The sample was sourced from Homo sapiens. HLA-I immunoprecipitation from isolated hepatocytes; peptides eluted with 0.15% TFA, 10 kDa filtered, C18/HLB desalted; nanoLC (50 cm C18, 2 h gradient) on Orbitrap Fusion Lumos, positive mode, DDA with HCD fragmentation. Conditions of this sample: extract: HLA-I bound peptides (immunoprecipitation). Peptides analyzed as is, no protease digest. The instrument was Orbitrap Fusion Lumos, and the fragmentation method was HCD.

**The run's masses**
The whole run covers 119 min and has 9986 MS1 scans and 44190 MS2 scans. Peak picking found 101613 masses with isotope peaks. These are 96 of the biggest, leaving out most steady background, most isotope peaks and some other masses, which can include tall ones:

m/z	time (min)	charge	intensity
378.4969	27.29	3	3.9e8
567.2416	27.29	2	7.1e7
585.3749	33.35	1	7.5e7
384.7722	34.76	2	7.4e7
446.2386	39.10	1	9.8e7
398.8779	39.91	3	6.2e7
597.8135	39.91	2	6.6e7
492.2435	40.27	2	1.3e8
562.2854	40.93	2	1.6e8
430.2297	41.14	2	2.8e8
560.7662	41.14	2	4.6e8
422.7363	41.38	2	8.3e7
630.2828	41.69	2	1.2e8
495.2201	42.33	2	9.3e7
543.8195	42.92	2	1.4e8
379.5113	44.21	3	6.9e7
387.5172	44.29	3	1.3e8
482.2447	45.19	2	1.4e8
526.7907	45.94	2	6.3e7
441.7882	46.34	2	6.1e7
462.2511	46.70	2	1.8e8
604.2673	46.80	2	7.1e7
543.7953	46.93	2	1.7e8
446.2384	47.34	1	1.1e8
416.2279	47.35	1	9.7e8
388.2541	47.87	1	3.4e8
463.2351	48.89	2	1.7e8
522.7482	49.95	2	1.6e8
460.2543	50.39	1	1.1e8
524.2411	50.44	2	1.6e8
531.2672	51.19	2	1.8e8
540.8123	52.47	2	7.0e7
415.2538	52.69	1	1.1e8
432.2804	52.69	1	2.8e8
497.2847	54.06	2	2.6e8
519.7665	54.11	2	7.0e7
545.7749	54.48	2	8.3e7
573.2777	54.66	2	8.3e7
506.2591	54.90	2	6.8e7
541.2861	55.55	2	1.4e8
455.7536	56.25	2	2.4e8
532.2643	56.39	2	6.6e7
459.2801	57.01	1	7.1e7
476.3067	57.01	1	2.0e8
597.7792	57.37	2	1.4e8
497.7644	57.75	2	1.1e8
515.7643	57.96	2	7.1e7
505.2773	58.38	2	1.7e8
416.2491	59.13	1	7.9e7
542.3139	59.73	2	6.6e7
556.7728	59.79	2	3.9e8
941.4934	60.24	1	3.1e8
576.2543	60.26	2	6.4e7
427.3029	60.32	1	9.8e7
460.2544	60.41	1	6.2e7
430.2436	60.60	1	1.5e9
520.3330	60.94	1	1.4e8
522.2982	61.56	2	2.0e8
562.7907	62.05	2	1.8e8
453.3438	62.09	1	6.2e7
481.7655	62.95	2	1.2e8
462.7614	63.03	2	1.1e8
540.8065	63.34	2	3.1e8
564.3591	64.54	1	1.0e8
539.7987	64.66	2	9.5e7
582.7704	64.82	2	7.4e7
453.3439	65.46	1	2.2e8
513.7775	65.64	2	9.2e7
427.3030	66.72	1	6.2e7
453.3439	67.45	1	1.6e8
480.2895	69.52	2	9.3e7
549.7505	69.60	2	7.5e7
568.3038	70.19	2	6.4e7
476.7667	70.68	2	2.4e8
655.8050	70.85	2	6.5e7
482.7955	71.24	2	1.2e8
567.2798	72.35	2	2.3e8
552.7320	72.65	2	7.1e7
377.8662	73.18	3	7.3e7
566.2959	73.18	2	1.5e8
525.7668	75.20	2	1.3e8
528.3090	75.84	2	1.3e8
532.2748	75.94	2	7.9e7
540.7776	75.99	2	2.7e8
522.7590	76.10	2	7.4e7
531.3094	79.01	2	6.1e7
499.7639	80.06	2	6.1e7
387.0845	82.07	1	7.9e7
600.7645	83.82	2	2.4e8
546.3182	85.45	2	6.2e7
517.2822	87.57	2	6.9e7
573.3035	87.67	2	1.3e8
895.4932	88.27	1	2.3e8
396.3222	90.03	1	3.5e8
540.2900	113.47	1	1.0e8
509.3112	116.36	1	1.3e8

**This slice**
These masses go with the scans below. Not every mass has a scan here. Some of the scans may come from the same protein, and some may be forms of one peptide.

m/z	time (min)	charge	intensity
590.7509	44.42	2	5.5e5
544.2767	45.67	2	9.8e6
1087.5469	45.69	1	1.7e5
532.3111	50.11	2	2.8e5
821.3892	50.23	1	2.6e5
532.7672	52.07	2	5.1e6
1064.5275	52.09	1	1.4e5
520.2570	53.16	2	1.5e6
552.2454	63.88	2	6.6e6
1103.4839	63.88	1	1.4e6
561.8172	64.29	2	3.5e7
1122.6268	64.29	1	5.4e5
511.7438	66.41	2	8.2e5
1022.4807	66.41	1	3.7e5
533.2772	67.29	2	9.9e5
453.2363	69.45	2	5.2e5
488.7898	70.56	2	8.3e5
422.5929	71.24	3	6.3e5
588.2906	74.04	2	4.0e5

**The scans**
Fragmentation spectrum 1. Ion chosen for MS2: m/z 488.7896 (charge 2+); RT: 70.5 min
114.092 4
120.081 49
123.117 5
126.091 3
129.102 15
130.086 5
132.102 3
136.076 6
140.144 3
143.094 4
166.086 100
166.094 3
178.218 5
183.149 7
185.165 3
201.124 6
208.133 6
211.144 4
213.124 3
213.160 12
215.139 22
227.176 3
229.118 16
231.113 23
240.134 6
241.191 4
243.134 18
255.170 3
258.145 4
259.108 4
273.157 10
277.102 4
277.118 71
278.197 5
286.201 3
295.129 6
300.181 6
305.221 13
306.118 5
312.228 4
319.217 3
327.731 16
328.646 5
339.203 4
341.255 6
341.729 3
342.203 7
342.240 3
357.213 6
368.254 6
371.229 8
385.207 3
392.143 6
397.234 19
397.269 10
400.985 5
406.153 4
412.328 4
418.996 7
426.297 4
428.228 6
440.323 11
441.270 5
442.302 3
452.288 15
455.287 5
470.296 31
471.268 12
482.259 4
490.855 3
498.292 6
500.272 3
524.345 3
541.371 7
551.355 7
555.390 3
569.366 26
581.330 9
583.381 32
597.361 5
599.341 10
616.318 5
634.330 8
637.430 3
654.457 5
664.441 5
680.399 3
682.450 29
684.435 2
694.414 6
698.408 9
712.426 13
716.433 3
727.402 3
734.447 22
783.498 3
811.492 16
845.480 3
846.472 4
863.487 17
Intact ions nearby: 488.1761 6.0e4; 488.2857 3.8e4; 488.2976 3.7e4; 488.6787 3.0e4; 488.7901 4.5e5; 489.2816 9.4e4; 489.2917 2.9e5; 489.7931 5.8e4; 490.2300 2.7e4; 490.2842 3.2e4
Annotation: 166.086: y1+ +F; 295.129: y2+ +E; 734.447: y6+; 863.487: y7+ +E; 243.134: b2+ +LE; 371.229: b3+ +K; 470.296: b4+ +V; 583.381: b5+ +L; 682.450: b6+ +V; 341.729: b6++; 811.492: b7+ +E; 277.118: y2-H2O+; 716.433: y6-H2O+; 845.480: y7-H2O+; 452.288: b4-H2O+; 664.441: b6-H2O+; 215.139: a2+; 442.302: a4+; 555.390: a5+; 654.457: a6+; 783.498: a7+; 185.165: int VL-CO; 201.124: int VE-CO; 213.160: int VL; 229.118: int VE; 240.134: int EK-H2O; 258.145: int EK; 312.228: int VLV; 339.203: int EKV-H2O; 341.255: int KVL; 342.203: int LVE; 357.213: int EKV; 440.323: int KVLV; 441.270: int VLVE; 120.081: imm F
Top hit: LEKVLVEF
Probability correct: 99%
From: COMM domain-containing protein 10 (COMMD10, Q9Y6G5)

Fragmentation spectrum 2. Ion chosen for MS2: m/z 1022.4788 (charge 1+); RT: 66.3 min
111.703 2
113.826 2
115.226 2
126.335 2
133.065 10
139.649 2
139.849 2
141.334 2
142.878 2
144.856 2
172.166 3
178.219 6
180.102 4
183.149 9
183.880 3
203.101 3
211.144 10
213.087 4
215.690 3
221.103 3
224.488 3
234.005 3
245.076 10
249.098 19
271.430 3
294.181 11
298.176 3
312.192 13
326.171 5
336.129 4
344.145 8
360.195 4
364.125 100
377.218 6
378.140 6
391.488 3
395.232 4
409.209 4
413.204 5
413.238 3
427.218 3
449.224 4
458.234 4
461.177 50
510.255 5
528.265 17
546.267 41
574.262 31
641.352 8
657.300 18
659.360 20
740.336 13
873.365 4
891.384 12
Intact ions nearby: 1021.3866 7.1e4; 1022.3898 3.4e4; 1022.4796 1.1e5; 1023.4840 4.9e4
Annotation: 449.224: y4+; 659.360: y6+ +PL; 249.098: b2+ +(-17.03)-QH; 364.125: b3+ +D; 461.177: b4+ +P; 574.262: b5+ +L; 891.384: b8+ +TTD; 641.352: y6-H2O+; 657.300: b6-H2O+; 873.365: b8-H2O+; 221.103: a2+; 336.129: a3+; 546.267: a5+; 183.149: int PL-CO; 203.101: int TT; 211.144: int PL; 213.087: int DP; 294.181: int PLT-H2O; 312.192: int PLT; 326.171: int DPL; 413.238: int PLTT; 427.218: int DPLT; 528.265: int PLTTD
Top hit: (-17.03)-QHDPLTTDL
Probability correct: 99%
From: CXXC-type zinc finger protein 1 (CXXC1, Q9P0U4)

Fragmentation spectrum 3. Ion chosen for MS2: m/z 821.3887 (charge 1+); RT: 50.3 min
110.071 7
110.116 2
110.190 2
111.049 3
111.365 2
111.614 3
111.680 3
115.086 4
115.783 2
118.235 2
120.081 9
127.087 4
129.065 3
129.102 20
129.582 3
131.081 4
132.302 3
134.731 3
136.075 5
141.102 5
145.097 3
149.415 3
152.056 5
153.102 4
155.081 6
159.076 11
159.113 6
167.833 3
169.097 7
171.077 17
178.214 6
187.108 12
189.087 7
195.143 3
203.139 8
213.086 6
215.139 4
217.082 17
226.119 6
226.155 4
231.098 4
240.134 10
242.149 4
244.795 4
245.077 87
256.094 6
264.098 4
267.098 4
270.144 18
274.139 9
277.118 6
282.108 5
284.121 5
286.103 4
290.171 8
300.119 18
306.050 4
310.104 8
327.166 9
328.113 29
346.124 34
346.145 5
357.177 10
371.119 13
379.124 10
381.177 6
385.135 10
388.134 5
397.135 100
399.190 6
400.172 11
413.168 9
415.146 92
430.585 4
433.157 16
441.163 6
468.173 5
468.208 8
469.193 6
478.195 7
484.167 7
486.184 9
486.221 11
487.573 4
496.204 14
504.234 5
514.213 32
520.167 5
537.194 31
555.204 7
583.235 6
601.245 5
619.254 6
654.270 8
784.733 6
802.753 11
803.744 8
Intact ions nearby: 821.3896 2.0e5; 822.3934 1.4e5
Annotation: 203.139: y2+ +AL; 290.171: y3+ +S; 245.077: b2+ +DE; 346.124: b3+ +T; 433.157: b4+ +S; 619.254: b6+ +VS; 415.146: b4-H2O+; 514.213: b5-H2O+; 601.245: b6-H2O+; 217.082: a2+; 274.139: int SVS
Top hit: DETSVSAL
Probability correct: 99%
From: Tetratricopeptide repeat protein 21B (TTC21B, Q7Z4L5)

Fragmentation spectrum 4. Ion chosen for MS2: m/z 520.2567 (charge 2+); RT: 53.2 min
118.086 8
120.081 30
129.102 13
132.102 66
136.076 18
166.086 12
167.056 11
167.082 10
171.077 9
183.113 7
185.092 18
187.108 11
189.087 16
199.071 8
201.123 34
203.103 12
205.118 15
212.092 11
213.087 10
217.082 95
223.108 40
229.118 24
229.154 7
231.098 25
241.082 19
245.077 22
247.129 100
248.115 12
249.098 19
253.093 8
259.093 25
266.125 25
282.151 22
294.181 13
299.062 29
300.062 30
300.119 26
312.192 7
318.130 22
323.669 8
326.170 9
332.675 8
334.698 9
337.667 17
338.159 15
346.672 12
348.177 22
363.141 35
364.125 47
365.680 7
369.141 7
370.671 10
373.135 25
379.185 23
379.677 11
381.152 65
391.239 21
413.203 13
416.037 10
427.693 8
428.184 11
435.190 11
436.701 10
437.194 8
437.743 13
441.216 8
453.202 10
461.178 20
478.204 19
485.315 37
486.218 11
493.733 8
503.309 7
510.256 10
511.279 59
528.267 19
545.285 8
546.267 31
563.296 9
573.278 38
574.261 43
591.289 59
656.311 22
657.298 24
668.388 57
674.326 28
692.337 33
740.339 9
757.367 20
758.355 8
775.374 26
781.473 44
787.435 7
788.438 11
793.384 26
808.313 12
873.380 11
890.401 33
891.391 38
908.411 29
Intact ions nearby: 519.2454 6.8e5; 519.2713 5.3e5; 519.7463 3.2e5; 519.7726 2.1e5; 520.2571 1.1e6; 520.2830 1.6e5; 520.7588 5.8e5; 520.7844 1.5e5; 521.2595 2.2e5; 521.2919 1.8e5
Relative to scan 2, this peptide measures about 17.03 Da heavier. Shifted by that mass: scan 2's b2+ to 266.125, b3+ to 381.152, b4+ to 478.204, b5+ to 591.289, b8+ to 908.411.
Annotation: 132.102: y1+ +L; 247.129: y2+ +D; 348.177: y3+ +T; 266.125: b2+ +QH; 381.152: b3+ +D; 478.204: b4+ +P; 591.289: b5+ +L; 692.337: b6+ +T; 346.672: b6++; 793.384: b7+ +T; 908.411: b8+ +D; 229.118: y2-H2O+; 248.115: b2-H2O+; 249.098: b2-NH3+; 363.141: b3-H2O+; 364.125: b3-NH3+; 461.178: b4-NH3+; 573.278: b5-H2O+; 574.261: b5-NH3+; 674.326: b6-H2O+; 337.667: b6-H2O++; 338.159: b6-NH3++; 775.374: b7-H2O+; 890.401: b8-H2O+; 891.391: b8-NH3+; 563.296: a5+; 294.181: int PLT-H2O; 300.119: int TTD-H2O; 312.192: int PLT; 318.130: int TTD; 326.170: int DPL; 528.267: int PLTTD
Top hit: QHDPLTTDL
Probability correct: 99%
From: CXXC-type zinc finger protein 1 (CXXC1, Q9P0U4)

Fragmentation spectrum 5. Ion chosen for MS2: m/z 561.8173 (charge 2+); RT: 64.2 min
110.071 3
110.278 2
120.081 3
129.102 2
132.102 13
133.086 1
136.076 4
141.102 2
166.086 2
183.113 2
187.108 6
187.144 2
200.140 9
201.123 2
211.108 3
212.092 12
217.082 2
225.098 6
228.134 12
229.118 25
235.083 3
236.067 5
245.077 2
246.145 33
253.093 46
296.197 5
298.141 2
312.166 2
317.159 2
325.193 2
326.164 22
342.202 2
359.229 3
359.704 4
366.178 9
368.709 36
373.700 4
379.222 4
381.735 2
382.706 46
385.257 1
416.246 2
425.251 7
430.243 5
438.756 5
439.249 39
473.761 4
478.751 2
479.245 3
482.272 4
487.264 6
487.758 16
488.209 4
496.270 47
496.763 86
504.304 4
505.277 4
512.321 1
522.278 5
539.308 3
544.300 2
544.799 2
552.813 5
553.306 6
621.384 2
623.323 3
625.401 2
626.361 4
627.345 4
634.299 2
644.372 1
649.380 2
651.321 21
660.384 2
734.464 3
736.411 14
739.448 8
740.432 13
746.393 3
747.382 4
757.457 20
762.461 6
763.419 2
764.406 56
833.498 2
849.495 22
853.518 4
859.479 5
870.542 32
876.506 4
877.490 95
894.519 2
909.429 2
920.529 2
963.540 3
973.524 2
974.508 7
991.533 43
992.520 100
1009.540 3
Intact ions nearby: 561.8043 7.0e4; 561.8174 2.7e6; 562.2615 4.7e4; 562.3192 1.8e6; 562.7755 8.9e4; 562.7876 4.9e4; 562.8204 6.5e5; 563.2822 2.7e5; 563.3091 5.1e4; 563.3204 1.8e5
Annotation: 132.102: y1+ +I; 246.145: y2+ +N; 359.229: y3+ +L; 757.457: y6+ +REI; 870.542: y7+ +I; 504.304: y8++ +H; 253.093: b2+ +DH; 366.178: b3+ +I; 522.278: b4+ +R; 651.321: b5+ +E; 326.164: b5++; 764.406: b6+ +I; 382.706: b6++; 877.490: b7+ +L; 439.249: b7++; 991.533: b8+ +N; 496.270: b8++; 228.134: y2-H2O+; 229.118: y2-NH3+; 342.202: y3-NH3+; 739.448: y6-H2O+; 740.432: y6-NH3+; 853.518: y7-NH3+; 235.083: b2-H2O+; 634.299: b5-NH3+; 317.159: b5-H2O++; 746.393: b6-H2O+; 747.382: b6-NH3+; 373.700: b6-H2O++; 859.479: b7-H2O+; 430.243: b7-H2O++; 973.524: b8-H2O+; 974.508: b8-NH3+; 487.264: b8-H2O++; 487.758: b8-NH3++; 225.098: a2+; 623.323: a5+; 736.411: a6+; 849.495: a7+; 963.540: a8+; 552.813: prec-H2O++; 553.306: prec-NH3++; 512.321: int IREI; 110.071: imm H
Top hit: DHIREILNI
Probability correct: 99%
From: Complement C2 (C2, P06681)

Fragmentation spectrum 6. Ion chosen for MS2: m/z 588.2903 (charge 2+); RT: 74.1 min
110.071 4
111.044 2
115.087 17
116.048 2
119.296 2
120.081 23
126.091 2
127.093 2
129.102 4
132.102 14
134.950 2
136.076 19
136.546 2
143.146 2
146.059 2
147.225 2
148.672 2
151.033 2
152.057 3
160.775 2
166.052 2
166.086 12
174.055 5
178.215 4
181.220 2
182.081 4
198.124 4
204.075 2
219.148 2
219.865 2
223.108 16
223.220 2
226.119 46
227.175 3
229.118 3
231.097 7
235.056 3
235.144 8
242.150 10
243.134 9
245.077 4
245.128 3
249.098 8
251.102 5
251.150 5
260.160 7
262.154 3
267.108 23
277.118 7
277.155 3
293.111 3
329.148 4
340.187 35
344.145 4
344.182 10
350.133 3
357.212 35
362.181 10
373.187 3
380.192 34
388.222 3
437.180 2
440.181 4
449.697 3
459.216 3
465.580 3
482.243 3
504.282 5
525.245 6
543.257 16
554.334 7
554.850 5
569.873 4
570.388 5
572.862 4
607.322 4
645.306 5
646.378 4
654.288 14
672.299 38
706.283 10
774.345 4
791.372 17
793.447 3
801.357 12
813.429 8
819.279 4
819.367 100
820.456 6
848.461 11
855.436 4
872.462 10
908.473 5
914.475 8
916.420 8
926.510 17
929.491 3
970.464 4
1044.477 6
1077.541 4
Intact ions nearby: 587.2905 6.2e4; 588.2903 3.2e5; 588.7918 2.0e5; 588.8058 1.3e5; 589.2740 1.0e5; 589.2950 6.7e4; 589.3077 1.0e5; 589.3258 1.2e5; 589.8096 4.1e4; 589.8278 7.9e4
Annotation: 132.102: y1+ +L; 260.160: y2+ +Q; 357.212: y3+ +P; 504.282: y4+ +F; 267.108: b2+ +EH; 380.192: b3+ +I; 543.257: b4+ +Y; 672.299: b5+ +E; 819.367: b6+ +F; 916.420: b7+ +P; 1044.477: b8+ +Q; 242.150: y2-H2O+; 243.134: y2-NH3+; 340.187: y3-NH3+; 249.098: b2-H2O+; 362.181: b3-H2O+; 525.245: b4-H2O+; 654.288: b5-H2O+; 801.357: b6-H2O+; 791.372: a6+; 198.124: int PQ-CO; 226.119: int PQ; 245.128: int FP; 251.150: int HI; 277.118: int EF; 277.155: int IY; 293.111: int YE; 373.187: int FPQ; 440.181: int YEF; 110.071: imm H; 120.081: imm F; 136.076: imm Y
Top hit: EHIYEFPQL
Probability correct: 99%
From: Protein unc-119 homolog B (UNC119B, A6NIH7)

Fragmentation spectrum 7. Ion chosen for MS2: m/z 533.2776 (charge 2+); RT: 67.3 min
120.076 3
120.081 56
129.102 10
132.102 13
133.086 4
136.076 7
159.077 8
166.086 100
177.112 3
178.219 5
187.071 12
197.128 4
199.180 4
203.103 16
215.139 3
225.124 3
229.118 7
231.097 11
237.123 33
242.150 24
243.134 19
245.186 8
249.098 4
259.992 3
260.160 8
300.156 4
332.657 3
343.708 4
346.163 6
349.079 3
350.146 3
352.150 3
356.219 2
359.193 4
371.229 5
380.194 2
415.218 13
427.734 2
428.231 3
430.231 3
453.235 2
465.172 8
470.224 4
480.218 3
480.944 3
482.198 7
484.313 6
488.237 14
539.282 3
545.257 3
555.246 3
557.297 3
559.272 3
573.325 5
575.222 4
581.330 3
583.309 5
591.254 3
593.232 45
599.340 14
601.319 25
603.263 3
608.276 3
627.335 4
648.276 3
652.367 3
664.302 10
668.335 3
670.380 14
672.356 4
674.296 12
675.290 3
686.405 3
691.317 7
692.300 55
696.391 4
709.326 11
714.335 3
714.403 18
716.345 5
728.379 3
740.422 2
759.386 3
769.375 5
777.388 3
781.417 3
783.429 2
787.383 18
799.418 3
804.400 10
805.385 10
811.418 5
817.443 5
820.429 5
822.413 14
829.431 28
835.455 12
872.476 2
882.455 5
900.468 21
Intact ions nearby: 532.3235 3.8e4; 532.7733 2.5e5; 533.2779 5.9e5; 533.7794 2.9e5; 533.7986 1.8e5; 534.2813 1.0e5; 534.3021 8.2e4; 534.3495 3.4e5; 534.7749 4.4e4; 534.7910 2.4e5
Annotation: 166.086: y1+ +F; 237.123: y2+ +A; 352.150: y3+ +D; 835.455: y7+; 231.097: b2+ +TE; 359.193: b3+ +K; 488.237: b4+ +E; 601.319: b5+ +I; 714.403: b6+ +L; 829.431: b7+ +D; 415.218: b7++; 900.468: b8+ +A; 817.443: y7-H2O+; 470.224: b4-H2O+; 583.309: b5-H2O+; 696.391: b6-H2O+; 811.418: b7-H2O+; 882.455: b8-H2O+; 203.103: a2+; 573.325: a5+; 686.405: a6+; 872.476: a8+; 159.077: int DA-CO; 187.071: int DA; 215.139: int EI-CO; 225.124: int EI-H2O; 229.118: int LD; 243.134: int EI; 300.156: int LDA; 356.219: int EIL; 371.229: int KEI; 484.313: int KEIL; 120.081: imm F
Top hit: TEKEILDAF
Probability correct: 99%
From: Prosaposin (PSAP, P07602)
Apparently also in the isolation window: QHDVQTLLL/2 at m/z 533.80, with 132.102: y1+; 245.186: y2+; 480.218: b4+; 608.276: b5+; 709.326: b6+; 822.413: b7+

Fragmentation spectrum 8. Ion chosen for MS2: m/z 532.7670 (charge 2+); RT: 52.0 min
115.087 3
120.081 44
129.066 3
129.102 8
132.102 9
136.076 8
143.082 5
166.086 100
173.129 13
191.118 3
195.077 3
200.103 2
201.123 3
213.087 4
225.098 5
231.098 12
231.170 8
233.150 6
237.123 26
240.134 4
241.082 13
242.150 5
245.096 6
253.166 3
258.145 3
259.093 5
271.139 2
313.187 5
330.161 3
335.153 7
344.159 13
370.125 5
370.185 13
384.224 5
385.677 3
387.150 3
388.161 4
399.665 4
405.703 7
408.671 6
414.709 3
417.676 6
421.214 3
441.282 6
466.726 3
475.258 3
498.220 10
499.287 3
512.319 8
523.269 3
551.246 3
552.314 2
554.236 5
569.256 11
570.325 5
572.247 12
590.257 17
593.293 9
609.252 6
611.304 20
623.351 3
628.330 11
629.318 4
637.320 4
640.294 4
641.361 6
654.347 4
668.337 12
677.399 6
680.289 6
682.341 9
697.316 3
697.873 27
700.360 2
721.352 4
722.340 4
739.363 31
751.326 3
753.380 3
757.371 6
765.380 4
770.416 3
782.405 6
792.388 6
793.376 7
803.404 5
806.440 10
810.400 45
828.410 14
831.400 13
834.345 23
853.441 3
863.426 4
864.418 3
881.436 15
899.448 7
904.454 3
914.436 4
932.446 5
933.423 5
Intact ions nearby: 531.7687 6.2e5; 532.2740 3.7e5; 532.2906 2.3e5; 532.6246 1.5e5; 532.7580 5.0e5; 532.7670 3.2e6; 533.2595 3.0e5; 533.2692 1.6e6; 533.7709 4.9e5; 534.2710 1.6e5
Annotation: 166.086: y1+ +F; 237.123: y2+ +A; 677.399: y6+; 806.440: y7+ +E; 259.093: b2+ +EE; 629.318: b5+ +EKL; 757.371: b6+ +Q; 828.410: b7+ +A; 414.709: b7++; 899.448: b8+ +A; 241.082: b2-H2O+; 370.125: b3-H2O+; 498.220: b4-H2O+; 611.304: b5-H2O+; 739.363: b6-H2O+; 370.185: b6-H2O++; 810.400: b7-H2O+; 405.703: b7-H2O++; 881.436: b8-H2O+; 231.098: a2+; 115.087: int AA-CO; 143.082: int AA; 200.103: int QA; 240.134: int EK-H2O; 242.150: int LQ; 258.145: int EK; 271.139: int QAA; 313.187: int LQA; 384.224: int LQAA; 441.282: int KLQA; 499.287: int EKLQ; 120.081: imm F
Top hit: EEEKLQAAF
Probability correct: 99%
From: COMM domain-containing protein 10 (COMMD10, Q9Y6G5)
Apparently also in the isolation window: SHYTTPM(+15.99)VL/2 at m/z 532.76, with 132.102: y1+; 225.098: b2+; 231.170: y2+; 388.161: b3+; 475.258: y4+; 590.257: b5+; 834.345: b7+

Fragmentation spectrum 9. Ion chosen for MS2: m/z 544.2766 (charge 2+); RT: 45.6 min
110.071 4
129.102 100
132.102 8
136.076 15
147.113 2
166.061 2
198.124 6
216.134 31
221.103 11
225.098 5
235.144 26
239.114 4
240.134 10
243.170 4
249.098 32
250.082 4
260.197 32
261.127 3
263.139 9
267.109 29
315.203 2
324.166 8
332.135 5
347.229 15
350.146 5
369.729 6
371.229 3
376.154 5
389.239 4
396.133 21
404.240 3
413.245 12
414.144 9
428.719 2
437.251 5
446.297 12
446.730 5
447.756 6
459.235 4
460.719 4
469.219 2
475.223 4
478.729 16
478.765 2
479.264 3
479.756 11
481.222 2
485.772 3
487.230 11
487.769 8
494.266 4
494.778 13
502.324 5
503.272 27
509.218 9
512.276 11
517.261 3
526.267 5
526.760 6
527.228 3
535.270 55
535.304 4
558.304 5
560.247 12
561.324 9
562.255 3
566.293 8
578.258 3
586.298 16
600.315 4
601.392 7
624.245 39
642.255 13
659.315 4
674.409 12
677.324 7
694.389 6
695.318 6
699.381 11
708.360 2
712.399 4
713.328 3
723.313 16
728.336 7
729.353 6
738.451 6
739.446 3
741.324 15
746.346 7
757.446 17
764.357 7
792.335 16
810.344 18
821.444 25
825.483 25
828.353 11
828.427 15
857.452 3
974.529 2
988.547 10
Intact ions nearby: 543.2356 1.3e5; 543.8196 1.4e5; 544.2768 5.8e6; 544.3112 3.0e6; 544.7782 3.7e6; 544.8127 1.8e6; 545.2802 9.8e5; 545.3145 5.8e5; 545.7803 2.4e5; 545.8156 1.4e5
Annotation: 132.102: y1+ +L; 260.197: y2+ +K; 347.229: y3+ +S; 446.297: y4+ +V; 561.324: y5+ +D; 674.409: y6+ +L; 821.444: y7+ +M(+15.99); 479.756: y8++ +H; 267.109: b2+ +EH; 414.144: b3+ +M(+15.99); 527.228: b4+ +L; 642.255: b5+ +D; 741.324: b6+ +V; 828.353: b7+ +S; 478.729: b8++ +K; 243.170: y2-NH3+; 757.446: y7-CH4SO+; 447.756: y8-CH4SO++; 249.098: b2-H2O+; 350.146: b3-CH4SO+; 396.133: b3-H2O+; 509.218: b4-H2O+; 578.258: b5-CH4SO+; 624.245: b5-H2O+; 677.324: b6-CH4SO+; 723.313: b6-H2O+; 764.357: b7-CH4SO+; 810.344: b7-H2O+; 239.114: a2+; 713.328: a6+; 512.276: prec-CH4SO++; 535.270: prec-H2O++; 315.203: int VSK; 376.154: int M(+15.99)LD; 475.223: int M(+15.99)LDV; 110.071: imm H
Top hit: EHM(+15.99)LDVSKL
Probability correct: 99%
From: Complement C2 (C2, P06681)

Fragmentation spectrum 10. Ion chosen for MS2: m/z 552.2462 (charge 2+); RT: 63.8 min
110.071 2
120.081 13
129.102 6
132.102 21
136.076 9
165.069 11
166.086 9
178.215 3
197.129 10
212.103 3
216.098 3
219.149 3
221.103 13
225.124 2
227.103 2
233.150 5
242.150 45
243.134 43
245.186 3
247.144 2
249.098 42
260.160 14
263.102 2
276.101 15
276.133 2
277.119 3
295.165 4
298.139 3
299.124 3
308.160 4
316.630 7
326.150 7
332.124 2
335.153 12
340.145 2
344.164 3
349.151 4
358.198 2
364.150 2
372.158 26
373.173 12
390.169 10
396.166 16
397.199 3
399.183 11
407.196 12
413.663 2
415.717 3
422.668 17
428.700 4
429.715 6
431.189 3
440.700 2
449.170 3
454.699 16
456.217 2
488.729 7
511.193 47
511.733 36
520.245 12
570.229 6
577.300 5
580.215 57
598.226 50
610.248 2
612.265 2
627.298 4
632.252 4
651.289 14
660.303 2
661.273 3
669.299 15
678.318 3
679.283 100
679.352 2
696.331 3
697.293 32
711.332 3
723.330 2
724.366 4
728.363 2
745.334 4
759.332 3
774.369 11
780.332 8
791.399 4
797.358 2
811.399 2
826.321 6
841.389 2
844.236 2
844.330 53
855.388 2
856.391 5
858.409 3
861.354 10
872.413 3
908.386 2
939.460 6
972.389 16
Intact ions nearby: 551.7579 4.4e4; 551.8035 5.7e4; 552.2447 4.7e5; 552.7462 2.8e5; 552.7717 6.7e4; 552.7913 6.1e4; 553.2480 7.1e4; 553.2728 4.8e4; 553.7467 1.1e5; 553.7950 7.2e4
Annotation: 132.102: y1+ +L; 260.160: y2+ +Q; 407.196: y3+ +M(+15.99); 855.388: y7+; 249.098: b2+ +(-17.03)-QH; 396.166: b3+ +F; 511.193: b4+ +D; 598.226: b5+ +S; 697.293: b6+ +V; 349.151: b6++; 844.330: b7+ +M(+15.99); 422.668: b7++; 972.389: b8+ +Q; 242.150: y2-H2O+; 243.134: y2-NH3+; 390.169: y3-NH3+; 791.399: y7-CH4SO+; 580.215: b5-H2O+; 679.283: b6-H2O+; 340.145: b6-H2O++; 780.332: b7-CH4SO+; 826.321: b7-H2O+; 413.663: b7-H2O++; 908.386: b8-CH4SO+; 221.103: a2+; 570.229: a5+; 669.299: a6+; 520.245: prec-CH4SO++; 263.102: int FD; 276.101: int M(+15.99)Q; 449.170: int DSVM(+15.99); 110.071: imm H; 120.081: imm F
Top hit: (-17.03)-QHFDSVM(+15.99)QL
Probability correct: 99%
From: MOB kinase activator 1A (MOB1A, Q9H8S9)

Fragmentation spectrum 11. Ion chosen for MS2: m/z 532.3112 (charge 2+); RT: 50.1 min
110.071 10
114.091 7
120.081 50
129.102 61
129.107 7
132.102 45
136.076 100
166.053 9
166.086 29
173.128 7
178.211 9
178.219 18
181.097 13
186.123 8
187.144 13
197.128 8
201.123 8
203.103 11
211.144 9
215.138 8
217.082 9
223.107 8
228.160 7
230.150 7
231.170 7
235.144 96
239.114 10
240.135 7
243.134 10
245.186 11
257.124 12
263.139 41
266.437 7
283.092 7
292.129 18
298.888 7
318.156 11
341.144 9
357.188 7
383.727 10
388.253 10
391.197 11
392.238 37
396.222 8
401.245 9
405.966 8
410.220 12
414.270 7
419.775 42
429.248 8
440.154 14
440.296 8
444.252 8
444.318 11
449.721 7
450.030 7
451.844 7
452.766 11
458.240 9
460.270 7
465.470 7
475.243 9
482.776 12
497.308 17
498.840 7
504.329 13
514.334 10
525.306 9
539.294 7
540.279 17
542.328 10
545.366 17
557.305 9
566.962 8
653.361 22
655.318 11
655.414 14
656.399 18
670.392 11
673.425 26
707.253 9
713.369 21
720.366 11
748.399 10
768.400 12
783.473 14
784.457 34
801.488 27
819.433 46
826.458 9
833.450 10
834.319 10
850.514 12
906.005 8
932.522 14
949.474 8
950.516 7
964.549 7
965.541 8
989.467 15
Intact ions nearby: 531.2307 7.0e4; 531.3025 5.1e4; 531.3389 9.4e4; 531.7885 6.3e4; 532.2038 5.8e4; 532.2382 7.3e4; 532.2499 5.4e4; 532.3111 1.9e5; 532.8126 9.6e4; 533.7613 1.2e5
Annotation: 132.102: y1+ +L; 245.186: y2+ +L; 444.318: y4+ +KA; 545.366: y5+ +T; 673.425: y6+ +Q; 801.488: y7+ +Q; 401.245: y7++; 964.549: y8+ +Y; 482.776: y8++; 263.139: b2+ +VY; 391.197: b3+ +Q; 748.399: b6+ +QTK; 819.433: b7+ +A; 410.220: b7++; 932.522: b8+ +L; 114.091: y1-H2O+; 655.414: y6-H2O+; 656.399: y6-NH3+; 783.473: y7-H2O+; 784.457: y7-NH3+; 392.238: y7-H2O++; 235.144: a2+; 230.150: int TK; 257.124: int QQ; 292.129: int YQ; 414.270: int TKAL; 429.248: int QTKA; 136.076: imm Y
Top hit: VYQQTKALL
Probability correct: 99%
From: ATP-binding cassette sub-family A member 6 (ABCA6, Q8N139)

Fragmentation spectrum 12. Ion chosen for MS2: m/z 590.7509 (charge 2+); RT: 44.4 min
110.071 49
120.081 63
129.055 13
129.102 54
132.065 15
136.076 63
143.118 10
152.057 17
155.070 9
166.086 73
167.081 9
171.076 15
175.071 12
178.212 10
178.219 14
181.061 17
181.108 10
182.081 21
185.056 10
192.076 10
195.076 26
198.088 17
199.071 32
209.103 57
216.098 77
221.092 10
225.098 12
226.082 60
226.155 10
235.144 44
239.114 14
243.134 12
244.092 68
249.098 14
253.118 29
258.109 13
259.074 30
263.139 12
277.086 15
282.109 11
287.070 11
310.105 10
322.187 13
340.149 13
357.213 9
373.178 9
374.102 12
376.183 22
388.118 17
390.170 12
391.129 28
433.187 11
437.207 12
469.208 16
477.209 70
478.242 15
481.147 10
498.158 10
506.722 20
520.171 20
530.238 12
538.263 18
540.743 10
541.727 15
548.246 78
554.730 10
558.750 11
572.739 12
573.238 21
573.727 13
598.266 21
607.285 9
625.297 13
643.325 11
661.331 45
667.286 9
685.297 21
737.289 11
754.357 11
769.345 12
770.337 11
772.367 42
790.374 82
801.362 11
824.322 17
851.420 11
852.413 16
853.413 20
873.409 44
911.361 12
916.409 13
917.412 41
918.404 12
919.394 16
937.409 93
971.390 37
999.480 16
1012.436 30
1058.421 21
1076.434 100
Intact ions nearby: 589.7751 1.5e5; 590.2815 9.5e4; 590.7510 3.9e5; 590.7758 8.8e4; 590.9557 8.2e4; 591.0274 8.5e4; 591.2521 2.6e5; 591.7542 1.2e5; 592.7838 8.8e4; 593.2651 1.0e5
Annotation: 166.086: y1+ +F; 253.118: y2+ +S; 340.149: y3+ +S; 477.209: y4+ +H; 548.246: y5+ +A; 661.331: y6+ +L; 790.374: y7+ +E; 937.409: y8+ +M(+15.99); 469.208: y8++; 244.092: b2+ +NE; 391.129: b3+ +M(+15.99); 520.171: b4+ +E; 530.238: y5-H2O+; 643.325: y6-H2O+; 772.367: y7-H2O+; 873.409: y8-CH4SO+; 919.394: y8-H2O+; 437.207: y8-CH4SO++; 226.082: b2-H2O+; 374.102: b3-NH3+; 824.322: b7-NH3+; 911.361: b8-NH3+; 216.098: a2+; 558.750: prec-CH4SO++; 175.071: int SS; 181.108: int AH-CO; 209.103: int AH; 225.098: int HS; 243.134: int EL; 259.074: int EM(+15.99)-H2O; 277.086: int EM(+15.99); 322.187: int LAH; 390.170: int M(+15.99)EL; 110.071: imm H; 120.081: imm F
Top hit: NEM(+15.99)ELAHSSF
Probability correct: 99%
From: ATP-binding cassette sub-family A member 6 (ABCA6, Q8N139)

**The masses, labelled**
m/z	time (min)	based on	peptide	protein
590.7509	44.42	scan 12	NEM(+15.99)ELAHSSF	ABCA6
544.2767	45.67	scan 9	EHM(+15.99)LDVSKL	C2
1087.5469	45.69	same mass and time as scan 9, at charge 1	EHM(+15.99)LDVSKL	C2
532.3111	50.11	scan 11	VYQQTKALL	ABCA6
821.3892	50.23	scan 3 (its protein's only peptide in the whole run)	DETSVSAL	TTC21B (rests on one peptide)
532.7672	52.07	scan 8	EEEKLQAAF	COMMD10
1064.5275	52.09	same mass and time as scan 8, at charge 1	EEEKLQAAF	COMMD10
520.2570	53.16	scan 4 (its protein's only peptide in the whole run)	QHDPLTTDL	CXXC1 (rests on one peptide)
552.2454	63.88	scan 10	(-17.03)-QHFDSVM(+15.99)QL	MOB1A
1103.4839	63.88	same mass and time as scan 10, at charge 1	(-17.03)-QHFDSVM(+15.99)QL	MOB1A
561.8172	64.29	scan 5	DHIREILNI	C2
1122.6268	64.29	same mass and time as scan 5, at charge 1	DHIREILNI	C2
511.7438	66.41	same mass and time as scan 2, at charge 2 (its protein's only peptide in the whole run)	(-17.03)-QHDPLTTDL	CXXC1 (rests on one peptide)
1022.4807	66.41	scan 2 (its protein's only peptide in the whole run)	(-17.03)-QHDPLTTDL	CXXC1 (rests on one peptide)
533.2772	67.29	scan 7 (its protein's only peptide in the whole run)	TEKEILDAF	PSAP (rests on one peptide)
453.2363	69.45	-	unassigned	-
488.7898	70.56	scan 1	LEKVLVEF	COMMD10
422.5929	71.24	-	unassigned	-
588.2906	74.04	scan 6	EHIYEFPQL	UNC119B

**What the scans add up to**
- Scans 1 and 8: 2 peptides of COMM domain-containing protein 10 (COMMD10, Q9Y6G5). These scans cover residues 53-61 and 172-179 of its 202 residues.
- Scans 5 and 9: 2 peptides of Complement C2 (C2, P06681). These scans cover residues 390-398 and 450-458 of its 752 residues.
- Scans 11 and 12: 2 peptides of ATP-binding cassette sub-family A member 6 (ABCA6, Q8N139). These scans cover residues 8-16 and 811-820 of its 1617 residues.